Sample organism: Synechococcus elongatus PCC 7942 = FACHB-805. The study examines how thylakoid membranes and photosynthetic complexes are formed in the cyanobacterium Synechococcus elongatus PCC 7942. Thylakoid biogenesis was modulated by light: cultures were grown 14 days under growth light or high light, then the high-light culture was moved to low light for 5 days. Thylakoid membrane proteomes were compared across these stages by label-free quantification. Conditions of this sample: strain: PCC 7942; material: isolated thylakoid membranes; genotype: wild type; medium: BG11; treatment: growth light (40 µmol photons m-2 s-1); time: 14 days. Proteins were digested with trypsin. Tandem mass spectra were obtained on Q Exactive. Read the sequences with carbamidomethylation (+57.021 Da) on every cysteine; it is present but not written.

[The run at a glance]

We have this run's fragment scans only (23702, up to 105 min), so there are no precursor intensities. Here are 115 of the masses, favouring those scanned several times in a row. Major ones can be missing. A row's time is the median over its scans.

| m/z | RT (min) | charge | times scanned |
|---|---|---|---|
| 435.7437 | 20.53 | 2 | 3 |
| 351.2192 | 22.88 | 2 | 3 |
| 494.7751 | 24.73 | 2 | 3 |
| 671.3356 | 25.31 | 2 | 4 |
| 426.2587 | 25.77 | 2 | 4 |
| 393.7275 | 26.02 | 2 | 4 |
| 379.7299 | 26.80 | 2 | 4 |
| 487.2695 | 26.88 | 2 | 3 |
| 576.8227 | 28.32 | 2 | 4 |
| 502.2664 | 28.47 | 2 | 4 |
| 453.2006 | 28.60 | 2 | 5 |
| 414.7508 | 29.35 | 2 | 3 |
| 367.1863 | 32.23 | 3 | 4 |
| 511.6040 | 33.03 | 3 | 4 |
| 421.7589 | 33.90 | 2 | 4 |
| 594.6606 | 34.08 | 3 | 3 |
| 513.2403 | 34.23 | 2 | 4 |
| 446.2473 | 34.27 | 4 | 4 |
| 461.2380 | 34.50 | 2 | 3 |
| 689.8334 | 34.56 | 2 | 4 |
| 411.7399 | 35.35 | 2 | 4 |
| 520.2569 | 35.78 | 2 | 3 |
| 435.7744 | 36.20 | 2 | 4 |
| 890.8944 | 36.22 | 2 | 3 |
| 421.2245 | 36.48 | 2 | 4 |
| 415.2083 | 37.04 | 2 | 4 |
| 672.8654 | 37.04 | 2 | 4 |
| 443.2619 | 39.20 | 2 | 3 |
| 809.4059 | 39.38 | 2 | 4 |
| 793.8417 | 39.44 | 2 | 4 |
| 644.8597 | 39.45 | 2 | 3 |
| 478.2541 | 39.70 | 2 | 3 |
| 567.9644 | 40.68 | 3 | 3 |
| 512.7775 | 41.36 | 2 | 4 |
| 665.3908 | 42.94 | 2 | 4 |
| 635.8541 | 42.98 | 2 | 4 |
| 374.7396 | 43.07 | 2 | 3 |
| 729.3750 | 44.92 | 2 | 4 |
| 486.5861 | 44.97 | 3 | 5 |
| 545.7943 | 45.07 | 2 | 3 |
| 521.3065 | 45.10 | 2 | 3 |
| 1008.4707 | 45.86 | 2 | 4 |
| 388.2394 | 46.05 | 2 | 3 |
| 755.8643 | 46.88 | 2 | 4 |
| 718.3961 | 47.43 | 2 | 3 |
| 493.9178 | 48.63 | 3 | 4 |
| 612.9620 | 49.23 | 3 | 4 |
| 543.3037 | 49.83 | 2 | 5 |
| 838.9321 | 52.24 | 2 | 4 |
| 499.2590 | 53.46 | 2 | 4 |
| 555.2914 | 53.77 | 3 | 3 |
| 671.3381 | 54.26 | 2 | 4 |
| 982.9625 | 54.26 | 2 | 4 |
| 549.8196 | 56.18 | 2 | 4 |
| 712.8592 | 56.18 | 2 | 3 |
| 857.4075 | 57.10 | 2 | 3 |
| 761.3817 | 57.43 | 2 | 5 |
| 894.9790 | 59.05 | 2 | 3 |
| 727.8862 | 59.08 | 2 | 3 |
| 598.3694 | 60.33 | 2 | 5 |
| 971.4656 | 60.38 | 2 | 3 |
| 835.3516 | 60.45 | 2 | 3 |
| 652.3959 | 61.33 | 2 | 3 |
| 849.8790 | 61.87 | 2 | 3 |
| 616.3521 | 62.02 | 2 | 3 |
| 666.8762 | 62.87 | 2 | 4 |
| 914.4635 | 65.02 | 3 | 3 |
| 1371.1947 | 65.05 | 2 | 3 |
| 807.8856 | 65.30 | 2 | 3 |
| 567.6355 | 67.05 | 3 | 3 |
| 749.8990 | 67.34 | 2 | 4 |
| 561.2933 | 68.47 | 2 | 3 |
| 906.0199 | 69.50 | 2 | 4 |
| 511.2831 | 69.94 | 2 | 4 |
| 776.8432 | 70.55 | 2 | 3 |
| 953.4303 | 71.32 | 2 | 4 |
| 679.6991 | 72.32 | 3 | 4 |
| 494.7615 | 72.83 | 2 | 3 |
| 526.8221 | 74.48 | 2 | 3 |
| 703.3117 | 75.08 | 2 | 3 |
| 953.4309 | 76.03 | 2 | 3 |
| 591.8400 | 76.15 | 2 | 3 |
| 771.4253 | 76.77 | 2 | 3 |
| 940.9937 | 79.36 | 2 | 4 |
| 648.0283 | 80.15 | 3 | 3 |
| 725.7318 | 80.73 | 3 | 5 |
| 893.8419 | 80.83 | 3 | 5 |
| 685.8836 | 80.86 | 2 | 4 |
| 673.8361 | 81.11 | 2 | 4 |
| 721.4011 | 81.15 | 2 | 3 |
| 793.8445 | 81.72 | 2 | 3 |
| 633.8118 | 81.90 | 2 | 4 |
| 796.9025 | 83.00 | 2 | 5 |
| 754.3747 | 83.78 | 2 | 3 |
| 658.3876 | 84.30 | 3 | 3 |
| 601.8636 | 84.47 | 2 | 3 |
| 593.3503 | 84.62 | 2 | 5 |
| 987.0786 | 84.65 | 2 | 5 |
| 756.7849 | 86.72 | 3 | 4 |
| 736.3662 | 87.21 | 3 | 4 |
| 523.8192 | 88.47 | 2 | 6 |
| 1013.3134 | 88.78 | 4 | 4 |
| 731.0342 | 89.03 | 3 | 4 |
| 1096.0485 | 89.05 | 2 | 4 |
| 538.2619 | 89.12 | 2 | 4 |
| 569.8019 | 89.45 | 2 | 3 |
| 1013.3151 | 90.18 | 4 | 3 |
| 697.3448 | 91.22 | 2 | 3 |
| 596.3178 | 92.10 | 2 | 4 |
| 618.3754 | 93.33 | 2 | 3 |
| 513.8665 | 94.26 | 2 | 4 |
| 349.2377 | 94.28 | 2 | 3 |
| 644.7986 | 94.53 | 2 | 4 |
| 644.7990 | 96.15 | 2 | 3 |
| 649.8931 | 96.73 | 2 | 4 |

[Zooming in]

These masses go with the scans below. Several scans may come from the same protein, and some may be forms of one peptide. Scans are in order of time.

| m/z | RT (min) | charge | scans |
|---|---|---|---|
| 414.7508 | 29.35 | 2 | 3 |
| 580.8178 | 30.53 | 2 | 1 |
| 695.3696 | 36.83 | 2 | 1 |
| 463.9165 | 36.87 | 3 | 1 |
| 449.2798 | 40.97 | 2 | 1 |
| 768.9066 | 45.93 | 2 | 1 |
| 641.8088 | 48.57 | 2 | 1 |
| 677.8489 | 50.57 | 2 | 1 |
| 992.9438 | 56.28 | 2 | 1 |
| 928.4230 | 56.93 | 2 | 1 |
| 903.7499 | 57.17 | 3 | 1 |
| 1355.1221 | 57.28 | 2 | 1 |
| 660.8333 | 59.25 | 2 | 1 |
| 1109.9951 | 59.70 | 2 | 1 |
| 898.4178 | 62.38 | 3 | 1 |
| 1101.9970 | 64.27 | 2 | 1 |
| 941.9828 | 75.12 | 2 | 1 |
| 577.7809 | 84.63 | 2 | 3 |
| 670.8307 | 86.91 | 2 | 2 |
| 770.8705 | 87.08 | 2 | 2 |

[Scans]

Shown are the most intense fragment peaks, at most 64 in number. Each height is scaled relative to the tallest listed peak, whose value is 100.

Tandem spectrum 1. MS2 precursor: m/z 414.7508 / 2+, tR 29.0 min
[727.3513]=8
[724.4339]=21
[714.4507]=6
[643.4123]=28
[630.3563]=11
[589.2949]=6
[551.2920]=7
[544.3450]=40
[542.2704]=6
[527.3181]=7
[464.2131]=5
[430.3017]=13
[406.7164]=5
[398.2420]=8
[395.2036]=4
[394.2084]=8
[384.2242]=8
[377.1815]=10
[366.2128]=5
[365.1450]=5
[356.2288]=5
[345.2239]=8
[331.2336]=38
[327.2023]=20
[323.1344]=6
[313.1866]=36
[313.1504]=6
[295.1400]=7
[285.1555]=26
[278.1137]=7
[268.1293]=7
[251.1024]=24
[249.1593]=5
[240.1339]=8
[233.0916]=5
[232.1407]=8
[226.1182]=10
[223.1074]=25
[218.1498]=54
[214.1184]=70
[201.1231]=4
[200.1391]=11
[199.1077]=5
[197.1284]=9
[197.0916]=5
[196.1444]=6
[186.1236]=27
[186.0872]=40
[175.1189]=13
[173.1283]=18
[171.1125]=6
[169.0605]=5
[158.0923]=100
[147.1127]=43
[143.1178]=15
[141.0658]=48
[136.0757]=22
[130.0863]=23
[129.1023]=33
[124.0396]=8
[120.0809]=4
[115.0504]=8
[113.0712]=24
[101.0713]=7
Putative peptide: NAVNVLAK (99%)
Assigned peaks:
y1 147.1127
y2 218.1498
y3 331.2336
y4 430.3017
y5 544.3450
y6 643.4123
y7 714.4507
b2 186.0872
b3 285.1555
y1-H2O 129.1023
y1-NH3 130.0863
y2-H2O 200.1391
y2-NH3 201.1231
y5-NH3 527.3181
b2-NH3 169.0605
b3-NH3 268.1293
a2 158.0923
internal AV-CO 143.1178
internal AV 171.1125
internal VN-CO 186.1236
internal VN 214.1184
internal VNV 313.1866
internal NVL 327.2023
internal AVNV 384.2242
internal NVLA 398.2420

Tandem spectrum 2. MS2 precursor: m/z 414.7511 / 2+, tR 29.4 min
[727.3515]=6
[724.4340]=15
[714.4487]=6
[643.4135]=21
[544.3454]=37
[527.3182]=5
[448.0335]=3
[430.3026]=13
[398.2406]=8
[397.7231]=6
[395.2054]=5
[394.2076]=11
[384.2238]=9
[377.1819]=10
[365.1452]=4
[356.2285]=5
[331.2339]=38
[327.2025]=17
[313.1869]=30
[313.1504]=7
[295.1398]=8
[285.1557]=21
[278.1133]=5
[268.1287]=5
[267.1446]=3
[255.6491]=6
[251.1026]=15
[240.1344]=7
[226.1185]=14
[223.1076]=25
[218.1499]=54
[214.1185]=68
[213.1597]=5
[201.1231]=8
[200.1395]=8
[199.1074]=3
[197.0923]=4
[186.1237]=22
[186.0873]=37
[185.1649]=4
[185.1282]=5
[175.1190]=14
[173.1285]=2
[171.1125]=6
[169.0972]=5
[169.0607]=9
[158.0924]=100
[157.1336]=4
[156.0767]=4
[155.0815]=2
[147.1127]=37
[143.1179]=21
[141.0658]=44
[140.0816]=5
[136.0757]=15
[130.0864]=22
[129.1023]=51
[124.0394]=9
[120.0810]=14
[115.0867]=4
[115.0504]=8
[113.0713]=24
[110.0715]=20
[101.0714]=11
Same precursor as scan 1 and at about the same time. The peaks in common include that scan's b3, y1, y2, y3, y4, y5, y6 and y7.
Putative peptide: NAVNVLAK (99%)
Assigned peaks:
y1 147.1127
y2 218.1499
y3 331.2339
y4 430.3026
y5 544.3454
y6 643.4135
y7 714.4487
b2 186.0873
b3 285.1557
y1-H2O 129.1023
y1-NH3 130.0864
y2-H2O 200.1395
y2-NH3 201.1231
y5-NH3 527.3182
b2-NH3 169.0607
b3-H2O 267.1446
b3-NH3 268.1287
a2 158.0924
internal AV-CO 143.1179
internal LA-CO 157.1336
internal AV 171.1125
internal LA 185.1282
internal VL-CO 185.1649
internal VN-CO 186.1237
internal VL 213.1597
internal VN 214.1185
internal VNV 313.1869
internal NVL 327.2025
internal AVNV 384.2238
internal NVLA 398.2406

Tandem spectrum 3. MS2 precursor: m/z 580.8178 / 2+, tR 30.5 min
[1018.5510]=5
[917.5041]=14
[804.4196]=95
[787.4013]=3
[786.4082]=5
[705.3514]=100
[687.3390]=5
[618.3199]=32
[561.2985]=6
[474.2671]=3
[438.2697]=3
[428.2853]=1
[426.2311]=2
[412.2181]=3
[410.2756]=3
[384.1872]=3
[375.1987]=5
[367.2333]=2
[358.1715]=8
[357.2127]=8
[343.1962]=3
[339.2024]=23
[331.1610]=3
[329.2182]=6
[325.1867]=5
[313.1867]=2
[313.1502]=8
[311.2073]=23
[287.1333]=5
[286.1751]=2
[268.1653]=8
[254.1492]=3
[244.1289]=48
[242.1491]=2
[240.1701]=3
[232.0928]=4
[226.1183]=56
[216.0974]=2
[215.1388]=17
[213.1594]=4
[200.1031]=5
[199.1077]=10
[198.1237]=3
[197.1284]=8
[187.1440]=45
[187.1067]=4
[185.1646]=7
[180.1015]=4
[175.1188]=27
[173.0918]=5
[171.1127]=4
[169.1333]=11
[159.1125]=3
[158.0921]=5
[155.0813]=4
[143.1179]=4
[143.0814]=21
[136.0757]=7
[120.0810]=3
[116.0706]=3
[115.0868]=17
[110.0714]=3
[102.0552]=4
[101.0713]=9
Putative peptide: AATIVSGSVAER (99%)
Assigned peaks:
y1 175.1188
y3 375.1987
y4 474.2671
y5 561.2985
y6 618.3199
y7 705.3514
y8 804.4196
y9 917.5041
y10 1018.5510
b2 143.0814
b3 244.1289
b4 357.2127
y1-NH3 158.0921
y2-NH3 287.1333
y3-NH3 358.1715
y7-H2O 687.3390
y8-H2O 786.4082
y8-NH3 787.4013
b3-H2O 226.1183
b4-H2O 339.2024
b5-H2O 438.2697
a2 115.0868
a4 329.2182
internal VA-CO 143.1179
internal AT-H2O 155.0813
internal VS-CO 159.1125
internal VA 171.1127
internal AT 173.0918
internal IV-CO 185.1646
internal VS 187.1067
internal TI-CO 187.1440
internal TI-H2O 197.1284
internal IV 213.1594
internal TI 215.1388
internal SGS 232.0928
internal ATI-H2O 268.1653
internal ATI 286.1751
internal VSGS 331.1610
E immonium 102.0552

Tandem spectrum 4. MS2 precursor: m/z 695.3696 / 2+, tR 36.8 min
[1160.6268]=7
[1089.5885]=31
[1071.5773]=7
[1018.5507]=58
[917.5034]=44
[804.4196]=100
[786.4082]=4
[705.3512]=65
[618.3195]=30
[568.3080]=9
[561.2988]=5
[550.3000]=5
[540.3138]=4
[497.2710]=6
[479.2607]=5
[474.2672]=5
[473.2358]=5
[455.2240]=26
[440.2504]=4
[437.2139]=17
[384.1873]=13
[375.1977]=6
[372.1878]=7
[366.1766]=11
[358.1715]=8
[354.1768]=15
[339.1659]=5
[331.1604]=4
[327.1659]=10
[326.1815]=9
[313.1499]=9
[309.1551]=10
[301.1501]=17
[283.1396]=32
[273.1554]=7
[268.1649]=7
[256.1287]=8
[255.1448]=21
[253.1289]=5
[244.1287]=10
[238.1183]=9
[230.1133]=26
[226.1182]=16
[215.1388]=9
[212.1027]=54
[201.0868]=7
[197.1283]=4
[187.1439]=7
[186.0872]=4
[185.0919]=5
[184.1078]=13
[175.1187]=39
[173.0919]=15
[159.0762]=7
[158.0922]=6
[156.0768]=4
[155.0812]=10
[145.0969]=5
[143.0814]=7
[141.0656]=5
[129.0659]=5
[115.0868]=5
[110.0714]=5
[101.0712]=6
Compared with scan 3, the neutral mass is about 229.10 Da heavier. Shared peaks include that scan's y3, y4, y5, y6, y7, y8, y9 and y10. Shifted by that mass: scan 3's b2 to 372.1878 (b5 here), b3 to 473.2358 (b6 here).
Putative peptide: AGTAATIVSGSVAER (99%)
Assigned peaks:
y1 175.1187
y3 375.1977
y4 474.2672
y5 561.2988
y6 618.3195
y7 705.3512
y8 804.4196
y9 917.5034
y10 1018.5507
y11 1089.5885
y12 1160.6268
b2 129.0659
b3 230.1133
b4 301.1501
b5 372.1878
b6 473.2358
y1-NH3 158.0922
y3-NH3 358.1715
y8-H2O 786.4082
y11-H2O 1071.5773
b3-H2O 212.1027
b4-H2O 283.1396
b5-H2O 354.1768
b6-H2O 455.2240
b7-H2O 568.3080
a2 101.0712
a4 273.1554
internal AA-CO 115.0868
internal GT-H2O 141.0656
internal AA 143.0814
internal TA-CO 145.0969
internal TA-H2O 155.0812
internal GT 159.0762
internal TA 173.0919
internal TI-CO 187.1439
internal TI-H2O 197.1283
internal AE 201.0868
internal TI 215.1388
internal TAA-H2O 226.1182
internal TAA 244.1287
internal VSGS 331.1604

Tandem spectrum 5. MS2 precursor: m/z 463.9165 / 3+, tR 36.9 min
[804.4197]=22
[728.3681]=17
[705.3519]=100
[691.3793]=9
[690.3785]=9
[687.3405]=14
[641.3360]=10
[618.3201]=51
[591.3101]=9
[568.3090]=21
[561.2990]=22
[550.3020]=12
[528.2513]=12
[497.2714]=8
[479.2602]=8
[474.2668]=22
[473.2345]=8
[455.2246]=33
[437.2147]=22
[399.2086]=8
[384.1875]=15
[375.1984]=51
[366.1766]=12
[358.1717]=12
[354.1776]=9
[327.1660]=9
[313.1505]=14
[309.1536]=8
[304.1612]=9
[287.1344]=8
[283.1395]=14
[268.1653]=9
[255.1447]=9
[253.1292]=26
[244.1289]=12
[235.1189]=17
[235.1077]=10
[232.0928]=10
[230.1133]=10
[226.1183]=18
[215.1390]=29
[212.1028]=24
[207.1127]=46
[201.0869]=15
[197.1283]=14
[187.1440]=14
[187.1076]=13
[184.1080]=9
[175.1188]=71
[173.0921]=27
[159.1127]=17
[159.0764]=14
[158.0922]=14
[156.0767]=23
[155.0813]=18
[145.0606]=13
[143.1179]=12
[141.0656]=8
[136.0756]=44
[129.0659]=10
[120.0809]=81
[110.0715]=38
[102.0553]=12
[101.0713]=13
Same neutral mass as scan 4, in a different charge state and at about the same time. Recurring here: scan 4's b6, y1, y3, y4, y5, y6, y7 and y8.
Putative peptide: AGTAATIVSGSVAER (99%)
Assigned peaks:
y1 175.1188
y2 304.1612
y3 375.1984
y4 474.2668
y5 561.2990
y6 618.3201
y7 705.3519
y8 804.4197
b2 129.0659
b3 230.1133
b6 473.2345
y1-NH3 158.0922
y2-NH3 287.1344
y3-NH3 358.1717
y7-H2O 687.3405
b3-H2O 212.1028
b4-H2O 283.1395
b5-H2O 354.1776
b6-H2O 455.2246
b7-H2O 568.3090
a2 101.0713
internal GT-H2O 141.0656
internal SG 145.0606
internal TA-H2O 155.0813
internal GT 159.0764
internal VS-CO 159.1127
internal TA 173.0921
internal VS 187.1076
internal TI-CO 187.1440
internal TI-H2O 197.1283
internal AE 201.0869
internal TI 215.1390
internal TAA-H2O 226.1183
internal SGS 232.0928
internal TAA 244.1289
E immonium 102.0553

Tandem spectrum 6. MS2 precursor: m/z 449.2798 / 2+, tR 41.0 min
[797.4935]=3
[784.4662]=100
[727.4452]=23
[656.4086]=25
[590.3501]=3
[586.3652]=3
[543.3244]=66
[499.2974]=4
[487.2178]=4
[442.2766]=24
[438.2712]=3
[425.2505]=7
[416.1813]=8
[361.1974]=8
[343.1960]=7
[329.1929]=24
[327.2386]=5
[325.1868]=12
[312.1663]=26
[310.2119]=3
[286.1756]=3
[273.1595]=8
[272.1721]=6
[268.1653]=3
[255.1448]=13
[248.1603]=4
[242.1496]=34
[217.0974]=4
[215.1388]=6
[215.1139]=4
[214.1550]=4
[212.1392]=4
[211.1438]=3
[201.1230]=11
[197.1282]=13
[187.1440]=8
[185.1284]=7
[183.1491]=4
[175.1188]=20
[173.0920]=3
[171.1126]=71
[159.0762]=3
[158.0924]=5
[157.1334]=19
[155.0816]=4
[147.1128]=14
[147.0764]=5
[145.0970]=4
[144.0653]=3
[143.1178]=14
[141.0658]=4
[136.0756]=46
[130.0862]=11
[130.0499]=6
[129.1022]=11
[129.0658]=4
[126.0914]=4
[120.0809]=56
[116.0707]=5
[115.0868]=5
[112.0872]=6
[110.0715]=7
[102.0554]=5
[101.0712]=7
Putative peptide: IGAITLGPR (99%)
Assigned peaks:
y1 175.1188
y2 272.1721
y3 329.1929
y4 442.2766
y5 543.3244
y6 656.4086
y7 727.4452
y8 784.4662
b2 171.1126
b3 242.1496
y1-NH3 158.0924
y2-NH3 255.1448
y3-NH3 312.1663
y4-NH3 425.2505
b5-H2O 438.2712
a2 143.1178
a3 214.1550
internal GA-CO 101.0712
internal GA 129.0658
internal GP 155.0816
internal AI-CO 157.1334
internal AI 185.1284
internal IT-CO 187.1440
internal IT-H2O 197.1282
internal IT 215.1388
internal LGP 268.1653
internal AIT 286.1756
internal GAIT 343.1960
R-NH3 immonium 112.0872

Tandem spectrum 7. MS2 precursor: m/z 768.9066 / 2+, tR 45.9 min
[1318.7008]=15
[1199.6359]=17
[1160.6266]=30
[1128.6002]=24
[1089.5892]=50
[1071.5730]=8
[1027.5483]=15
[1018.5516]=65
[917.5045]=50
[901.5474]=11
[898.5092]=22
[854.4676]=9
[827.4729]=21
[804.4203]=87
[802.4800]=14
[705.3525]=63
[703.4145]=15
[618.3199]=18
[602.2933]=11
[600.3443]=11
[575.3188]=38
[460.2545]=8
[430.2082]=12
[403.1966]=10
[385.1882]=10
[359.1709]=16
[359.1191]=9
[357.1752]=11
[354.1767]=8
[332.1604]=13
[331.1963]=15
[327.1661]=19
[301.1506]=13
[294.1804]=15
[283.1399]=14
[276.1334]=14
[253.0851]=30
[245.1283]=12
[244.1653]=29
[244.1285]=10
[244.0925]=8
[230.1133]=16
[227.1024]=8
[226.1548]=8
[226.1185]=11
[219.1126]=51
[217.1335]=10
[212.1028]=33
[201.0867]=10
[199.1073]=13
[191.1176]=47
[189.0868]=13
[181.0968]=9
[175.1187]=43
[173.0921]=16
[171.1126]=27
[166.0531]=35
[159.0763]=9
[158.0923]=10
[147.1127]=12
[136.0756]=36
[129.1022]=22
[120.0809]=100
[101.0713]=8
Compared with scan 5, this peptide measures about 147.07 Da heavier. Recurring here: scan 5's y1, y6, y7 and y8. Shifted by that mass: scan 5's b2 to 276.1334 (b3 here).
Putative peptide: FAGTAATIVSGSVAER (99%)
Assigned peaks:
y1 175.1187
y6 618.3199
y7 705.3525
y8 804.4203
y9 917.5045
y10 1018.5516
y11 1089.5892
y12 1160.6266
y14 1318.7008
b2 219.1126
b3 276.1334
y1-NH3 158.0923
y11-H2O 1071.5730
b4-H2O 359.1709
b5-H2O 430.2082
b7-H2O 602.2933
a2 191.1176
internal GT 159.0763
internal VA 171.1126
internal TA 173.0921
internal AE 201.0867
internal AGT-H2O 212.1028
internal TAA-H2O 226.1185
internal AGT 230.1133
internal TAA 244.1285
internal AGTA 301.1506
F immonium 120.0809

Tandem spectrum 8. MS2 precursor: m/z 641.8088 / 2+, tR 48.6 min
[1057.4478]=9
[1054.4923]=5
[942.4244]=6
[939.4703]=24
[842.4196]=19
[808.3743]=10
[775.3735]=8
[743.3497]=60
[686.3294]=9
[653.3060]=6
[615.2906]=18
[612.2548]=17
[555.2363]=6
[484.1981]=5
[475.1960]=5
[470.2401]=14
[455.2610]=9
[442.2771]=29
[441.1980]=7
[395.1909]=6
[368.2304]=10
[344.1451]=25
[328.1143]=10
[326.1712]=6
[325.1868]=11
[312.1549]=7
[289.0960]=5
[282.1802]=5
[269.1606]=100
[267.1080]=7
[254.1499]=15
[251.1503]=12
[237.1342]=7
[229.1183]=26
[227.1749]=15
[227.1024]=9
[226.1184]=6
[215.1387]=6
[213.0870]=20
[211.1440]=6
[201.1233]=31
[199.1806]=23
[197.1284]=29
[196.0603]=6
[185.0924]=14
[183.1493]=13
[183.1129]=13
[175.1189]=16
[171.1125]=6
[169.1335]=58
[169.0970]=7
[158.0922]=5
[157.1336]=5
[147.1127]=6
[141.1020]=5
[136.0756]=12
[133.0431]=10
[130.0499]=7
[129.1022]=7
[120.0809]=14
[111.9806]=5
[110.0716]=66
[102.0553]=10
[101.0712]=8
Putative peptide: IDDPVGACSVHL (99%)
Assigned peaks:
y2 269.1606
y3 368.2304
y4 455.2610
y5 615.2906
y6 686.3294
y7 743.3497
y8 842.4196
y9 939.4703
y9++ 470.2401
y10 1054.4923
b2 229.1183
b3 344.1451
b4 441.1980
y2-H2O 251.1503
a2 201.1233
internal PV-CO 169.1335
internal DP-CO 185.0924
internal PV 197.1284
internal DP 213.0870
internal VH 237.1342
internal PVG 254.1499
internal GAC 289.0960
internal DPV 312.1549
internal PVGA 325.1868
internal DDP 328.1143
internal CSVH 484.1981
H immonium 110.0716
C(cam) immonium 133.0431

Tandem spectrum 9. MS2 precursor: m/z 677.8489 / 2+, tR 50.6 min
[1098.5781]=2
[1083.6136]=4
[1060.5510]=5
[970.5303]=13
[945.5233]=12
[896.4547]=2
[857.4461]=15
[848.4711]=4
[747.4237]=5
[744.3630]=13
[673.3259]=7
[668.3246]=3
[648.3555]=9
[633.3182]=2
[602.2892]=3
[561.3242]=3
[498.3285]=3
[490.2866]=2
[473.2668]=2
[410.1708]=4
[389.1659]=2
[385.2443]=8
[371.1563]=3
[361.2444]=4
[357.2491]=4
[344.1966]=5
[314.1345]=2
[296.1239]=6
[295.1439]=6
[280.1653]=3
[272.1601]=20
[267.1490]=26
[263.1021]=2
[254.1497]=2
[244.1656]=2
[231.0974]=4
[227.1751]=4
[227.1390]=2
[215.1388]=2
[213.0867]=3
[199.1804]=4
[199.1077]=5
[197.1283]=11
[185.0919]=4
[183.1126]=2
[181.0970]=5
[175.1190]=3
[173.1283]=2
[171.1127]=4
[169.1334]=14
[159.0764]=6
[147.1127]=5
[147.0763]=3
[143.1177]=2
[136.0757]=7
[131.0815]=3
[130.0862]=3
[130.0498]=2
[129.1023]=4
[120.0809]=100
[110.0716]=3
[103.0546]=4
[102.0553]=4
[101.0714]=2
Putative peptide: FFDPTVSAETIK (99%)
Assigned peaks:
y1 147.1127
y3 361.2444
y4 490.2866
y5 561.3242
y6 648.3555
y7 747.4237
y8 848.4711
y9 945.5233
y9++ 473.2668
y10 1060.5510
b2 295.1439
b3 410.1708
y1-H2O 129.1023
y1-NH3 130.0862
a2 267.1490
internal SA-CO 131.0815
internal SA 159.0764
internal PT-CO 171.1127
internal PT-H2O 181.0970
internal DP-CO 185.0919
internal TI-H2O 197.1283
internal PT 199.1077
internal DP 213.0867
internal TI 215.1388
internal ET 231.0974
internal FD 263.1021
internal DPT-H2O 296.1239
internal DPT 314.1345
internal SAET 389.1659
E immonium 102.0553
F immonium 120.0809

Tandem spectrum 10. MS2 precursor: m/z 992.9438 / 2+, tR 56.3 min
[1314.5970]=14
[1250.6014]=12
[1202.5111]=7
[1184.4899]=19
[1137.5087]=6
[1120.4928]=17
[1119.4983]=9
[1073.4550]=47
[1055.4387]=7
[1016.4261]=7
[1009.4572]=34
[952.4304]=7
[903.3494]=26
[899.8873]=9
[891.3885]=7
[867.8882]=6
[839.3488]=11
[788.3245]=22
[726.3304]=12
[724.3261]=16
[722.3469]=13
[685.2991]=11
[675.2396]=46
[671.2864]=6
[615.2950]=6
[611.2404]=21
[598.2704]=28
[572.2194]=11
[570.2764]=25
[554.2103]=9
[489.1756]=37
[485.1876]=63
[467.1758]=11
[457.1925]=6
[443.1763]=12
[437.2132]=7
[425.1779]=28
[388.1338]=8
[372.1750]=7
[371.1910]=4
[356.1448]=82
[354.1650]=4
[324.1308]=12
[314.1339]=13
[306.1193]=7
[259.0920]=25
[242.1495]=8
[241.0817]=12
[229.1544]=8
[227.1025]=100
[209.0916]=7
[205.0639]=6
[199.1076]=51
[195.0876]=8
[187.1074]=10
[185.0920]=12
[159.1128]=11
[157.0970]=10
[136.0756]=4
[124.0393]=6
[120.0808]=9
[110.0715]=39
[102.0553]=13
Putative peptide: VSPEEELQGLDIGEHGM(ox)E (90%)
Assigned peaks:
y4 489.1756
y6 675.2396
y7 788.3245
y8 903.3494
y9 1016.4261
y10 1073.4550
y12 1314.5970
y16++ 899.8873
b2 187.1074
b6 671.2864
y4-CH4SO 425.1779
y6-CH4SO 611.2404
y7-CH4SO 724.3261
y8-CH4SO 839.3488
y10-CH4SO 1009.4572
y10-H2O 1055.4387
y11-CH4SO 1137.5087
y11-NH3 1184.4899
y12-CH4SO 1250.6014
y16-CH4SO++ 867.8882
b9-NH3 952.4304
a2 159.1128
internal GEH-H2O 306.1193
internal SPE 314.1339
internal GEH 324.1308
internal EEL-H2O 354.1650
internal PEE 356.1448
internal ELQ 371.1910
internal EEL 372.1750
internal EEE 388.1338
internal IGEH 437.2132
internal SPEE 443.1763
internal PEEE 485.1876
internal PEEEL 598.2704
internal PEEELQ 726.3304
E immonium 102.0553
H immonium 110.0715

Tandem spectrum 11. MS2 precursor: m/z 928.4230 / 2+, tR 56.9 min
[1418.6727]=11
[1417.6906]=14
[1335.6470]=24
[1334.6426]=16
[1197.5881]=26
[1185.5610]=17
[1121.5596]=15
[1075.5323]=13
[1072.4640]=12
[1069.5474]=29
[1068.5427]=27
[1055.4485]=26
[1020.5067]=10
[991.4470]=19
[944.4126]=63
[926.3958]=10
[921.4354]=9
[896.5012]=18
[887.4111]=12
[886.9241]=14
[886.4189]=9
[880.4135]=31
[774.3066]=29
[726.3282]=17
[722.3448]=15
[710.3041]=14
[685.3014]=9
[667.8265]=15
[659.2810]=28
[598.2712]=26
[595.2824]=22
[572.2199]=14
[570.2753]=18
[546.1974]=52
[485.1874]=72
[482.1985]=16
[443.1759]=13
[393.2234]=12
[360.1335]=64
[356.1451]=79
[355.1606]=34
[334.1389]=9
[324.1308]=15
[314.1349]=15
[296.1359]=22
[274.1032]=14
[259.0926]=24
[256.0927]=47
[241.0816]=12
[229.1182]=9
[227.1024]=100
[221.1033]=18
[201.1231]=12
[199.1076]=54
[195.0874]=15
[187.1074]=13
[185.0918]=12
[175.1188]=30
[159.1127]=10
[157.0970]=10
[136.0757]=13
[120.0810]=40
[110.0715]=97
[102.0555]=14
Against scan 10, the neutral mass is about 129.04 Da lighter. Recurring here: that scan's b2. Shifted by that mass: that scan's y4 to 360.1335 (y3 here), y6 to 546.1974 (y5 here), y7 to 659.2810 (y6 here), y8 to 774.3066 (y7 here), y10 to 944.4126 (y9 here).
Putative peptide: VSPEEELQGLDIGEHGM(ox) (80%); alternatively VSPEEELQGLDIGEH(ox)GM (15%)
These differ only in where the modification sits.
Assigned peaks (first sequence):
y3 360.1335
y5 546.1974
y6 659.2810
y7 774.3066
y9 944.4126
y10 1072.4640
y11 1185.5610
b2 187.1074
y3-CH4SO 296.1359
y5-CH4SO 482.1985
y6-CH4SO 595.2824
y7-CH4SO 710.3041
y9-CH4SO 880.4135
y9-H2O 926.3958
y10-NH3 1055.4485
y11-CH4SO 1121.5596
a2 159.1127
internal SPE 314.1349
internal GEH 324.1308
internal PEE 356.1451
internal SPEE 443.1759
internal PEEE 485.1874
internal PEEEL 598.2712
internal PEEELQ 726.3282
E immonium 102.0555
H immonium 110.0715

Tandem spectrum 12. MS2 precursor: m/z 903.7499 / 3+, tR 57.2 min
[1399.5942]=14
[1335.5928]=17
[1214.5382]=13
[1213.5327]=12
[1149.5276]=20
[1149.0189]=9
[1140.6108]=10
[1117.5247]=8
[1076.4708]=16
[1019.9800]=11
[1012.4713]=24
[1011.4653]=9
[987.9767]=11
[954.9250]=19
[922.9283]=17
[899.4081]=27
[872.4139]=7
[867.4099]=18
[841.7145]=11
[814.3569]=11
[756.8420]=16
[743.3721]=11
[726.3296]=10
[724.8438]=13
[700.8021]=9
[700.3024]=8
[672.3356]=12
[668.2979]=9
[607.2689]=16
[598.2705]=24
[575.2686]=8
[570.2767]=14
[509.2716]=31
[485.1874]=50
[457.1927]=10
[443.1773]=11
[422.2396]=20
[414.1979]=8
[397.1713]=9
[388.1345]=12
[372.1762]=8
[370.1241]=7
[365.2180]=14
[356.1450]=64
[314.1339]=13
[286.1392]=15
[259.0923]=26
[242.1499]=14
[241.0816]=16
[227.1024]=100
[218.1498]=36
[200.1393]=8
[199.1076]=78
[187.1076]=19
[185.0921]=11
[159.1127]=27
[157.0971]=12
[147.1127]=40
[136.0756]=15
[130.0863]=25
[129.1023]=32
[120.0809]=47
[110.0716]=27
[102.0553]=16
Against scan 10, the neutral mass is about 724.35 Da heavier. The peaks in common include that scan's b2. Moved by the same mass: that scan's y4 to 1213.5327 (y11 here), y6 to 1399.5942 (y13 here).
Putative peptide: VSPEEELQGLDIGEHGM(ox)EAYSGFAK (99%)
Assigned peaks:
y1 147.1127
y2 218.1498
y3 365.2180
y4 422.2396
y5 509.2716
y6 672.3356
y7 743.3721
y8 872.4139
y10 1076.4708
y11 1213.5327
y11++ 607.2689
y13 1399.5942
y13++ 700.3024
y14++ 756.8420
y15++ 814.3569
y17++ 899.4081
y19++ 1019.9800
y21++ 1149.0189
y23+++ 841.7145
b2 187.1076
y1-H2O 129.1023
y1-NH3 130.0863
y2-H2O 200.1393
y10-CH4SO 1012.4713
y11-CH4SO 1149.5276
y11-CH4SO++ 575.2686
y13-CH4SO 1335.5928
y13-CH4SO++ 668.2979
y14-CH4SO++ 724.8438
y17-CH4SO++ 867.4099
y18-NH3++ 954.9250
y19-CH4SO++ 987.9767
y19-NH3++ 1011.4653
a2 159.1127
internal SP-CO 157.0971
internal SP 185.0921
internal PE-CO 199.1076
internal PE 227.1024
internal EE-H2O 241.0816
internal LQ 242.1499
internal EE 259.0923
internal GLD 286.1392
internal SPE 314.1339
internal PEE 356.1450
internal EEE-H2O 370.1241
internal EEL 372.1762
internal EEE 388.1345
internal QGLD 414.1979
internal SPEE 443.1773
internal PEEE 485.1874
internal PEEEL 598.2705
internal PEEELQ 726.3296
E immonium 102.0553
H immonium 110.0716
F immonium 120.0809
Y immonium 136.0756
y13++ isotope 700.8021
y11 isotope 1214.5382

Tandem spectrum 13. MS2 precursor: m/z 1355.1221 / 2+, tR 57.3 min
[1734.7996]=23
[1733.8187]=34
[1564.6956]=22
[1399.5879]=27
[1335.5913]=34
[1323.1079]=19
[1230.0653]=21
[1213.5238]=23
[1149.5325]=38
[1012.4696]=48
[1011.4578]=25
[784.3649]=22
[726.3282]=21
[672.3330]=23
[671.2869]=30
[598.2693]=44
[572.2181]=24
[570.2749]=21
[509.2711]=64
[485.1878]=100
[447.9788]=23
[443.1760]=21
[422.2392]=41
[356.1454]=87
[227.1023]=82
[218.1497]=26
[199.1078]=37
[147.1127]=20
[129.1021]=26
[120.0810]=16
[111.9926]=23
Same neutral mass as scan 12, at another charge and at about the same time. Shared peaks include scan 12's y1, y2, y4, y5, y6, y11 and y13.
Putative peptide: VSPEEELQGLDIGEHGM(ox)EAYSGFAK (90%)
Assigned peaks:
y1 147.1127
y2 218.1497
y4 422.2392
y5 509.2711
y6 672.3330
y11 1213.5238
y13 1399.5879
b6 671.2869
b7 784.3649
y1-H2O 129.1021
y10-CH4SO 1012.4696
y11-CH4SO 1149.5325
y13-CH4SO 1335.5913
y17-CH4SO 1733.8187
y19-NH3++ 1011.4578
internal PEE 356.1454
internal SPEE 443.1760
internal PEEE 485.1878
internal PEEEL 598.2693
internal PEEELQ 726.3282
F immonium 120.0810

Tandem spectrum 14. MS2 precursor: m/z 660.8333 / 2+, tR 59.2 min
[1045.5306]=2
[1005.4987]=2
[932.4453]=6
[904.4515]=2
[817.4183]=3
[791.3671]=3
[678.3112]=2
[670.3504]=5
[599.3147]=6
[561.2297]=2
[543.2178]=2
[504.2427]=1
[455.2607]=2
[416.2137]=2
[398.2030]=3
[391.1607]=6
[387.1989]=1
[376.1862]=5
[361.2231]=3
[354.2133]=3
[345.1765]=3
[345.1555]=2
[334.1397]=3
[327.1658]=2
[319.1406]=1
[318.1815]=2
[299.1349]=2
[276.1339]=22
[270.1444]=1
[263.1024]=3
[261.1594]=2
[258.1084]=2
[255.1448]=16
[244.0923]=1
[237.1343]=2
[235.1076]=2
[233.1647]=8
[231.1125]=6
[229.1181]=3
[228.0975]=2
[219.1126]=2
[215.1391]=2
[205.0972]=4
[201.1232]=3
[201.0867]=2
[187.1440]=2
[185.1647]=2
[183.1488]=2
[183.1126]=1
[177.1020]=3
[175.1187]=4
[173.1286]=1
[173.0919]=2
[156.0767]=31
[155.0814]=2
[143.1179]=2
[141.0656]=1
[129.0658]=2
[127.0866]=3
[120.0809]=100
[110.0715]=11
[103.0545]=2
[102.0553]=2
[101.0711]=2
Putative peptide: AGFIDFAGSTVVH (99%)
Assigned peaks:
y1 156.0767
y2 255.1448
y3 354.2133
y4 455.2607
y6 599.3147
y7 670.3504
y8 817.4183
y9 932.4453
y10 1045.5306
b2 129.0658
b3 276.1339
b5 504.2427
y2-H2O 237.1343
a2 101.0711
internal TV-CO 173.1286
internal GF-CO 177.1020
internal TV-H2O 183.1126
internal TV 201.1232
internal GF 205.0972
internal FA 219.1126
internal ID 229.1181
internal FI-CO 233.1647
internal DF-CO 235.1076
internal FI 261.1594
internal DF 263.1024
internal GFI 318.1815
internal DFA 334.1397
internal GSTV 345.1765
internal FID 376.1862
internal DFAG 391.1607
H immonium 110.0715
F immonium 120.0809

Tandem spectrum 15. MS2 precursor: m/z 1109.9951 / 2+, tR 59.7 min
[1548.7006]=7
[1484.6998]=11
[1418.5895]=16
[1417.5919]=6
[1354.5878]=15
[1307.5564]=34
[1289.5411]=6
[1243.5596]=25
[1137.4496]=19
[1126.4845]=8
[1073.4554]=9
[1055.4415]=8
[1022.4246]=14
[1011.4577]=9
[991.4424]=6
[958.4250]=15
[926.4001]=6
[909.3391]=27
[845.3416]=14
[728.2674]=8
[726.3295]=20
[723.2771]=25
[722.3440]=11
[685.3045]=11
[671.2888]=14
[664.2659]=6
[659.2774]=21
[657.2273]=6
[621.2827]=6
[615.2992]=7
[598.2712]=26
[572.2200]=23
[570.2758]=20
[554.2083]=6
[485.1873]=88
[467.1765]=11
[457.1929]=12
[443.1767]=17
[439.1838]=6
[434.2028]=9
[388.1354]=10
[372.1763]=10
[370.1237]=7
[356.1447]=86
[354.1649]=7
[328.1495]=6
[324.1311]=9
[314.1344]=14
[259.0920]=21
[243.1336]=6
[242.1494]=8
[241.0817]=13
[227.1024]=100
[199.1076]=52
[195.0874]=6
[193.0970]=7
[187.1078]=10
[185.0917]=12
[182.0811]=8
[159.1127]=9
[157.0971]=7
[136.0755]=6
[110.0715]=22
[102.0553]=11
Against scan 10, the neutral mass is about 234.10 Da heavier. Recurring here: that scan's b2 and b6. Shifted by that mass: that scan's y4 to 723.2771 (y6 here), y6 to 909.3391 (y8 here), y7 to 1022.4246 (y9 here), y8 to 1137.4496 (y10 here), y10 to 1307.5564 (y12 here).
Putative peptide: VSPEEELQGLDIGEHGM(ox)EAY (90%)
Assigned peaks:
y1 182.0811
y6 723.2771
y8 909.3391
y9 1022.4246
y10 1137.4496
y12 1307.5564
y14 1548.7006
b2 187.1078
b6 671.2888
y6-CH4SO 659.2774
y8-CH4SO 845.3416
y9-CH4SO 958.4250
y10-CH4SO 1073.4554
y12-CH4SO 1243.5596
y12-H2O 1289.5411
y13-NH3 1418.5895
y14-CH4SO 1484.6998
a2 159.1127
internal SPE 314.1344
internal GEH 324.1311
internal EEL-H2O 354.1649
internal PEE 356.1447
internal EEE-H2O 370.1237
internal EEL 372.1763
internal EEE 388.1354
internal SPEE 443.1767
internal PEEE 485.1873
internal PEEEL 598.2712
internal PEEELQ 726.3295
E immonium 102.0553
H immonium 110.0715
Y immonium 136.0755

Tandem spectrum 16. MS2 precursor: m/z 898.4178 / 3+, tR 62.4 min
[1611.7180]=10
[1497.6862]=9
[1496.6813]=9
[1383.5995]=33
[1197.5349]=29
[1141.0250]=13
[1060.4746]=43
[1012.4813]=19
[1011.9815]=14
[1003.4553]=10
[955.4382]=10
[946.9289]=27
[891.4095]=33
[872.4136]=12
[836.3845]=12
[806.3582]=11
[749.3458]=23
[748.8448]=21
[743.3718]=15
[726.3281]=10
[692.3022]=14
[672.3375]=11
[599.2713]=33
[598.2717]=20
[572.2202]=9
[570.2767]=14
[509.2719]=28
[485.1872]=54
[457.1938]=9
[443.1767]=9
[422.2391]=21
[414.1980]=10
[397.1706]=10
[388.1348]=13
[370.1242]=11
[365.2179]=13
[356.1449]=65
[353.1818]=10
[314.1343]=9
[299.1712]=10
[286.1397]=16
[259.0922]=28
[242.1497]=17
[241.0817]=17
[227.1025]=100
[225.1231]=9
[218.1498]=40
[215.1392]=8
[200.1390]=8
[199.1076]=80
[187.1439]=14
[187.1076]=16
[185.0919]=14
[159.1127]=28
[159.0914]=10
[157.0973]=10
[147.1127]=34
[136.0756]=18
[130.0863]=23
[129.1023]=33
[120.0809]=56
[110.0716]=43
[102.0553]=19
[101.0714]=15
Against scan 12, this peptide measures about 16.00 Da lighter. The peaks in common include that scan's y1, y2, y3, y4, y5, y6, y7 and y8. Shifted by that mass, divided by the ion's charge: that scan's y10 to 1060.4746, y11 to 1197.5349, y11++ to 599.2713, y13 to 1383.5995, y13++ to 692.3022.
Putative peptide: VSPEEELQGLDIGEHGMEAYSGFAK (99%)
Assigned peaks:
y1 147.1127
y2 218.1498
y3 365.2179
y4 422.2391
y5 509.2719
y6 672.3375
y7 743.3718
y8 872.4136
y9 1003.4553
y10 1060.4746
y11 1197.5349
y11++ 599.2713
y13 1383.5995
y13++ 692.3022
y14 1496.6813
y14++ 748.8448
y15 1611.7180
y15++ 806.3582
y17++ 891.4095
y18++ 955.4382
y19++ 1011.9815
y21++ 1141.0250
y23+++ 836.3845
b2 187.1076
y1-H2O 129.1023
y1-NH3 130.0863
y2-H2O 200.1390
y18-NH3++ 946.9289
a2 159.1127
internal SP-CO 157.0973
internal SP 185.0919
internal PE-CO 199.1076
internal PE 227.1025
internal EE-H2O 241.0817
internal LQ 242.1497
internal EE 259.0922
internal GLD 286.1397
internal LQG 299.1712
internal SPE 314.1343
internal PEE 356.1449
internal EEE-H2O 370.1242
internal EEE 388.1348
internal QGLD 414.1980
internal SPEE 443.1767
internal PEEE 485.1872
internal PEEEL 598.2717
internal PEEELQ 726.3281
Q immonium 101.0714
E immonium 102.0553
H immonium 110.0716
F immonium 120.0809
Y immonium 136.0756
y14++ isotope 749.3458
y19++ isotope 1012.4813
y14 isotope 1497.6862

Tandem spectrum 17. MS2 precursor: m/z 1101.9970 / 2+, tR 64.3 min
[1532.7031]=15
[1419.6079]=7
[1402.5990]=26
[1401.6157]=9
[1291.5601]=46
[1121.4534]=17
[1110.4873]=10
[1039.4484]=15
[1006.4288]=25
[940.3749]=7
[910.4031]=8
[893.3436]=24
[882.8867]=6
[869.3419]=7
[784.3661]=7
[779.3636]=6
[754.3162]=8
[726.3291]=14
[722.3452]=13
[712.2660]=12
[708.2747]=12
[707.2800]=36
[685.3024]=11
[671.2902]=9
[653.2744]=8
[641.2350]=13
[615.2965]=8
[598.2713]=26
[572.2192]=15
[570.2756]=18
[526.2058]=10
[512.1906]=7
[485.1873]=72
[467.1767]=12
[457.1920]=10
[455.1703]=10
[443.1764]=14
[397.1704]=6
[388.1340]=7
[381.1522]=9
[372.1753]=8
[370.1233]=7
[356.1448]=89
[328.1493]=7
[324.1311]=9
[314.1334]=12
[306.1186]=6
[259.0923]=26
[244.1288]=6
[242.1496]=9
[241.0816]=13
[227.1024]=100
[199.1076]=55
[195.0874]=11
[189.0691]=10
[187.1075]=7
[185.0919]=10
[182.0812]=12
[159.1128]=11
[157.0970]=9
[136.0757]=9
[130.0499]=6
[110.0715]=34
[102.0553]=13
Against scan 15, this peptide measures about 16.00 Da lighter. Recurring here: scan 15's b2, b6 and y1. Moved by the same mass: that scan's y6 to 707.2800, y8 to 893.3436, y9 to 1006.4288, y10 to 1121.4534, y12 to 1291.5601.
Putative peptide: VSPEEELQGLDIGEHGMEAY (90%)
Assigned peaks:
y1 182.0812
y6 707.2800
y8 893.3436
y9 1006.4288
y10 1121.4534
y12 1291.5601
y13 1419.6079
y14 1532.7031
b2 187.1075
b6 671.2902
b7 784.3661
y13-H2O 1401.6157
y13-NH3 1402.5990
b6-H2O 653.2744
a2 159.1128
internal GEH-H2O 306.1186
internal SPE 314.1334
internal GEH 324.1311
internal PEE 356.1448
internal EEE-H2O 370.1233
internal EEL 372.1753
internal GEHG 381.1522
internal EEE 388.1340
internal SPEE 443.1764
internal EHGM 455.1703
internal PEEE 485.1873
internal PEEEL 598.2713
internal PEEELQ 726.3291
E immonium 102.0553
H immonium 110.0715
Y immonium 136.0757

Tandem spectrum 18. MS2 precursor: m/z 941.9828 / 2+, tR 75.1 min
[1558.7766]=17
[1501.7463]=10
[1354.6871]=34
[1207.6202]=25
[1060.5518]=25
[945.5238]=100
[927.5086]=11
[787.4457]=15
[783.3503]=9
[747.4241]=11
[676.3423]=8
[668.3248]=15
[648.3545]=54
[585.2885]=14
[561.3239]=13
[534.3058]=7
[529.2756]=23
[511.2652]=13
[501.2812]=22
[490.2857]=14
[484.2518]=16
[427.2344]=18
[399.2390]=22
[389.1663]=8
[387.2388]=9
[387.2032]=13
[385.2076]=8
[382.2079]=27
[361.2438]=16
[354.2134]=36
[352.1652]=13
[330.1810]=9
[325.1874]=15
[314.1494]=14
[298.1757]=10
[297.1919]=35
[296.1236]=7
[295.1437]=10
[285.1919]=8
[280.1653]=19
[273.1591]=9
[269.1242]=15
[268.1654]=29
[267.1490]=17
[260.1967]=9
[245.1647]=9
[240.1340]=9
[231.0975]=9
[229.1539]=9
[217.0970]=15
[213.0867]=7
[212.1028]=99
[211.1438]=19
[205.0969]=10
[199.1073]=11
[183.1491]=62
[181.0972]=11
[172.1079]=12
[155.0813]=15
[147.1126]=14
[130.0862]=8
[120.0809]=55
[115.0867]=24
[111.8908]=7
Compared with scan 9, this peptide measures about 528.27 Da heavier. The peaks in common include scan 9's y1, y3, y4, y5, y6, y7, y9 and y10.
Putative peptide: GGPLGFFFDPTVSAETIK (99%)
Assigned peaks:
y1 147.1126
y2 260.1967
y3 361.2438
y4 490.2857
y5 561.3239
y6 648.3545
y7 747.4241
y9 945.5238
y10 1060.5518
y11 1207.6202
y12 1354.6871
y13 1501.7463
y14 1558.7766
b3 212.1028
b4 325.1874
b5 382.2079
b6 529.2756
b7 676.3423
y1-NH3 130.0862
y9-H2O 927.5086
b6-H2O 511.2652
a4 297.1919
a5 354.2134
a6 501.2812
internal GP 155.0813
internal PT-H2O 181.0972
internal PL-CO 183.1491
internal PT 199.1073
internal GF 205.0969
internal PL 211.1438
internal DP 213.0867
internal ET 231.0975
internal FF-CO 267.1490
internal GPL 268.1654
internal PTV-H2O 280.1653
internal FF 295.1437
internal PTV 298.1757
internal GFF 352.1652
internal PTVS 385.2076
internal SAET 389.1663
internal PTVSAE 585.2885
F immonium 120.0809

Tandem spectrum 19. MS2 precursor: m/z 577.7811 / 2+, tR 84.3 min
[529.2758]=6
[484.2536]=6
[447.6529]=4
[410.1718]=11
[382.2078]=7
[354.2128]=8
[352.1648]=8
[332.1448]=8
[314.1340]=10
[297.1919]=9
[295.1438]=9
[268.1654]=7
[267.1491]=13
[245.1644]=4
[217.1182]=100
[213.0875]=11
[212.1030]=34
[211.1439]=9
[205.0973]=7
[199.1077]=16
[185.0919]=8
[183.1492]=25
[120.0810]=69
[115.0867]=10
Relative to scan 18, the neutral mass is about 728.40 Da lighter. Shared peaks include scan 18's b3, b5 and b6. Shifted by that mass: scan 18's y9 to 217.1182 (y2 here), y10 to 332.1448 (y3 here).
Putative peptide: GGPLGFFFDPT (99%)
Assigned peaks:
y2 217.1182
y3 332.1448
b3 212.1030
b5 382.2078
b6 529.2758
y2-H2O 199.1077
y3-H2O 314.1340
a5 354.2128
internal PL-CO 183.1492
internal DP-CO 185.0919
internal GF 205.0973
internal PL 211.1439
internal DP 213.0875
internal FF-CO 267.1491
internal GPL 268.1654
internal FF 295.1438
internal GFF 352.1648
internal FFD 410.1718
F immonium 120.0810

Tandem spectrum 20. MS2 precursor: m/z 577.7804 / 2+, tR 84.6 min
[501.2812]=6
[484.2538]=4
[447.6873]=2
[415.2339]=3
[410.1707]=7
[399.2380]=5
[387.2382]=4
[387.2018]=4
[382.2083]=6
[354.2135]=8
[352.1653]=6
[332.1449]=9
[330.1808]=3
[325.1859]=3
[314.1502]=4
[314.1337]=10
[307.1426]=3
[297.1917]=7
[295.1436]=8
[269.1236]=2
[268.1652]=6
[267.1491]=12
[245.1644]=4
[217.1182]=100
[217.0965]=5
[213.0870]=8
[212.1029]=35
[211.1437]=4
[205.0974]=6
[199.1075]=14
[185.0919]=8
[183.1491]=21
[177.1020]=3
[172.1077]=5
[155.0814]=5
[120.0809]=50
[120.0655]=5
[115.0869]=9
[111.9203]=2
The same precursor as scan 19 and at about the same time. Recurring here: that scan's b3, b5, y2 and y3.
Putative peptide: GGPLGFFFDPT (99%)
Assigned peaks:
y1 120.0655
y2 217.1182
y3 332.1449
b3 212.1029
b4 325.1859
b5 382.2083
y2-H2O 199.1075
y3-H2O 314.1337
a4 297.1917
a5 354.2135
internal GP 155.0814
internal GF-CO 177.1020
internal PL-CO 183.1491
internal DP-CO 185.0919
internal GF 205.0974
internal PL 211.1437
internal DP 213.0870
internal FF-CO 267.1491
internal GPL 268.1652
internal FF 295.1436
internal GFF 352.1653
internal FFD 410.1707
internal PLGF 415.2339
F immonium 120.0809

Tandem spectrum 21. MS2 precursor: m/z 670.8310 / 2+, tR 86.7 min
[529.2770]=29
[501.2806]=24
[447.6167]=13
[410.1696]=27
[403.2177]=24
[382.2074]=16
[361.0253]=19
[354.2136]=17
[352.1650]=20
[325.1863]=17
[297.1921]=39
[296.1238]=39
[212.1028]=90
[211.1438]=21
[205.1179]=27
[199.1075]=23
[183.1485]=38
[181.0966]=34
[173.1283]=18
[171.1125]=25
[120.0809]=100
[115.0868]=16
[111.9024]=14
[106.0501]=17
Relative to scan 19, this peptide measures about 186.10 Da heavier. Shared peaks include scan 19's b3, b5 and b6. Moved by the same mass: that scan's y2 to 403.2177 (y4 here).
Putative peptide: GGPLGFFFDPTVS (99%)
Assigned peaks:
y1 106.0501
y2 205.1179
y4 403.2177
b3 212.1028
b4 325.1863
b5 382.2074
b6 529.2770
a4 297.1921
a5 354.2136
a6 501.2806
internal LG 171.1125
internal PT-H2O 181.0966
internal PL-CO 183.1485
internal PT 199.1075
internal PL 211.1438
internal GFF 352.1650
internal FFD 410.1696
F immonium 120.0809

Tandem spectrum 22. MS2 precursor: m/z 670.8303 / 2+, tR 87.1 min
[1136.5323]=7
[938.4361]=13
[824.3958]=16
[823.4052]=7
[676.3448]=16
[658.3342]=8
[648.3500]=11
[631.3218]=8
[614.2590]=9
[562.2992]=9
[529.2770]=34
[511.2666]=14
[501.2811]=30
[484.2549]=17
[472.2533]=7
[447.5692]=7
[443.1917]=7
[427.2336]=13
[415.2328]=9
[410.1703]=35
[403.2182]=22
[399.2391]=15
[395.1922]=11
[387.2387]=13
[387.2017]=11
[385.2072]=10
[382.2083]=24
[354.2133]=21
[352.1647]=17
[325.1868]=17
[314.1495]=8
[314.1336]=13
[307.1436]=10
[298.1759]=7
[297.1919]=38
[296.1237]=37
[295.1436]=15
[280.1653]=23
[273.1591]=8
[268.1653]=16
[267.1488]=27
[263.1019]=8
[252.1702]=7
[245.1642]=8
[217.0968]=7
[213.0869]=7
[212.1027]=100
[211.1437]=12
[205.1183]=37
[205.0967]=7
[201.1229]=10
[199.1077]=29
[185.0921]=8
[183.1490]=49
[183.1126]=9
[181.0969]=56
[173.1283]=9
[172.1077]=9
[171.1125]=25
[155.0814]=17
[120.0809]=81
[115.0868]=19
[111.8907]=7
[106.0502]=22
Same precursor as scan 21 and at about the same time. Recurring here: scan 21's b3, b4, b5, b6, y1, y2 and y4.
Putative peptide: GGPLGFFFDPTVS (99%)
Assigned peaks:
y1 106.0502
y2 205.1183
y4 403.2182
b3 212.1027
b4 325.1868
b5 382.2083
b6 529.2770
b7 676.3448
b8 823.4052
b9 938.4361
b11 1136.5323
y4-H2O 385.2072
b6-H2O 511.2666
b7-H2O 658.3342
a4 297.1919
a5 354.2133
a6 501.2811
a7 648.3500
internal GPL 268.1653
internal PTV-H2O 280.1653
internal DPT-H2O 296.1237
internal PTV 298.1759
internal DPT 314.1336
internal GFF 352.1647
internal FFD 410.1703
internal PLGF 415.2328
internal PLGFF 562.2992
F immonium 120.0809

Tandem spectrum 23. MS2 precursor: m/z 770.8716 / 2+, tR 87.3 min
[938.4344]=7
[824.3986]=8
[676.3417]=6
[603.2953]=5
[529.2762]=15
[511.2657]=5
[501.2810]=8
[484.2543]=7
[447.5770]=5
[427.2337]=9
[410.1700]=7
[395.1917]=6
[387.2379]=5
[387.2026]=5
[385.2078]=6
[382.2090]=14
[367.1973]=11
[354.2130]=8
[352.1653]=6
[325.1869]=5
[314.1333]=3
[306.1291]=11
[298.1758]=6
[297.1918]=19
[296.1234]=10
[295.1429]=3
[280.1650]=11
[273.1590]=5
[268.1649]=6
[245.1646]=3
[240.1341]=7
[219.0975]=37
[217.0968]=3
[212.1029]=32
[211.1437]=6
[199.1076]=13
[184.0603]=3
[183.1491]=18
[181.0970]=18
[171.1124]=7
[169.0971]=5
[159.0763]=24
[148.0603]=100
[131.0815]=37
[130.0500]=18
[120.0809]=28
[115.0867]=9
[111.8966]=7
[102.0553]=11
Against scan 21, this peptide measures about 200.08 Da heavier. The peaks in common include scan 21's b3, b4, b5 and b6. Shifted by that mass: scan 21's y1 to 306.1291 (y3 here), y4 to 603.2953 (y6 here).
Putative peptide: GGPLGFFFDPTVSAE (99%)
Assigned peaks:
y1 148.0603
y2 219.0975
y3 306.1291
y6 603.2953
b3 212.1029
b4 325.1869
b5 382.2090
b6 529.2762
b7 676.3417
b9 938.4344
y1-H2O 130.0500
b6-H2O 511.2657
a4 297.1918
a5 354.2130
a6 501.2810
internal SA-CO 131.0815
internal SA 159.0763
internal LG 171.1124
internal PT-H2O 181.0970
internal PL-CO 183.1491
internal PT 199.1076
internal PL 211.1437
internal GPL 268.1649
internal PTV-H2O 280.1650
internal FF 295.1429
internal DPT-H2O 296.1234
internal PTV 298.1758
internal DPT 314.1333
internal GFF 352.1653
internal PTVS 385.2078
internal FFD 410.1700
E immonium 102.0553
F immonium 120.0809

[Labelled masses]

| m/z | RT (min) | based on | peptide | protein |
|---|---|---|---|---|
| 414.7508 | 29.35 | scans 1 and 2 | NAVNVLAK | Ammonium transporter (Q31R45) |
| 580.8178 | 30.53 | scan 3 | AATIVSGSVAER | Ammonium transporter (Q31R45) |
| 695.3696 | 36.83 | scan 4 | AGTAATIVSGSVAER | Ammonium transporter (Q31R45) |
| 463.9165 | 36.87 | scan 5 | AGTAATIVSGSVAER | Ammonium transporter (Q31R45) |
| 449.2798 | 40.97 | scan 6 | IGAITLGPR | Ammonium transporter (Q31R45) |
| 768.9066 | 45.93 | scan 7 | FAGTAATIVSGSVAER | Ammonium transporter (Q31R45) |
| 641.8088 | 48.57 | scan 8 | IDDPVGACSVHL | Ammonium transporter (Q31R45) |
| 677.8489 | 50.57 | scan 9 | FFDPTVSAETIK | Ammonium transporter (Q31R45) |
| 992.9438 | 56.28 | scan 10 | VSPEEELQGLDIGEHGM(ox)E | Ammonium transporter (Q31R45) |
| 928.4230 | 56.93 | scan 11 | VSPEEELQGLDIGEHGM(ox) (site uncertain) | Ammonium transporter (Q31R45) |
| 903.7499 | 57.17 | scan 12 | VSPEEELQGLDIGEHGM(ox)EAYSGFAK | Ammonium transporter (Q31R45) |
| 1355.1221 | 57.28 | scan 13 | VSPEEELQGLDIGEHGM(ox)EAYSGFAK | Ammonium transporter (Q31R45) |
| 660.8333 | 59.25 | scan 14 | AGFIDFAGSTVVH | Ammonium transporter (Q31R45) |
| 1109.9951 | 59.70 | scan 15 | VSPEEELQGLDIGEHGM(ox)EAY | Ammonium transporter (Q31R45) |
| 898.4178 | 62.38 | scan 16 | VSPEEELQGLDIGEHGMEAYSGFAK | Ammonium transporter (Q31R45) |
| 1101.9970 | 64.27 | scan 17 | VSPEEELQGLDIGEHGMEAY | Ammonium transporter (Q31R45) |
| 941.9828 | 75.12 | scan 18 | GGPLGFFFDPTVSAETIK | Ammonium transporter (Q31R45) |
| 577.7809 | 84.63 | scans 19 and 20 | GGPLGFFFDPT | Ammonium transporter (Q31R45) |
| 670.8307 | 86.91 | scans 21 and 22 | GGPLGFFFDPTVS | Ammonium transporter (Q31R45) |
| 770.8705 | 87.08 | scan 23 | GGPLGFFFDPTVSAE | Ammonium transporter (Q31R45) |

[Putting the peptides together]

- Scans 1, 2, 3, 4, 5, 6, 7, 8, 9, 10, 11, 12, 13, 14, 15, 16, 17, 18, 19, 20, 21, 22 and 23: 16 peptides of Ammonium transporter (Synpcc7942_0442, Q31R45). These scans cover residues 109-116, 151-168, 184-199, 235-247, 256-264, 390-401 and 462-486 of its 497 residues.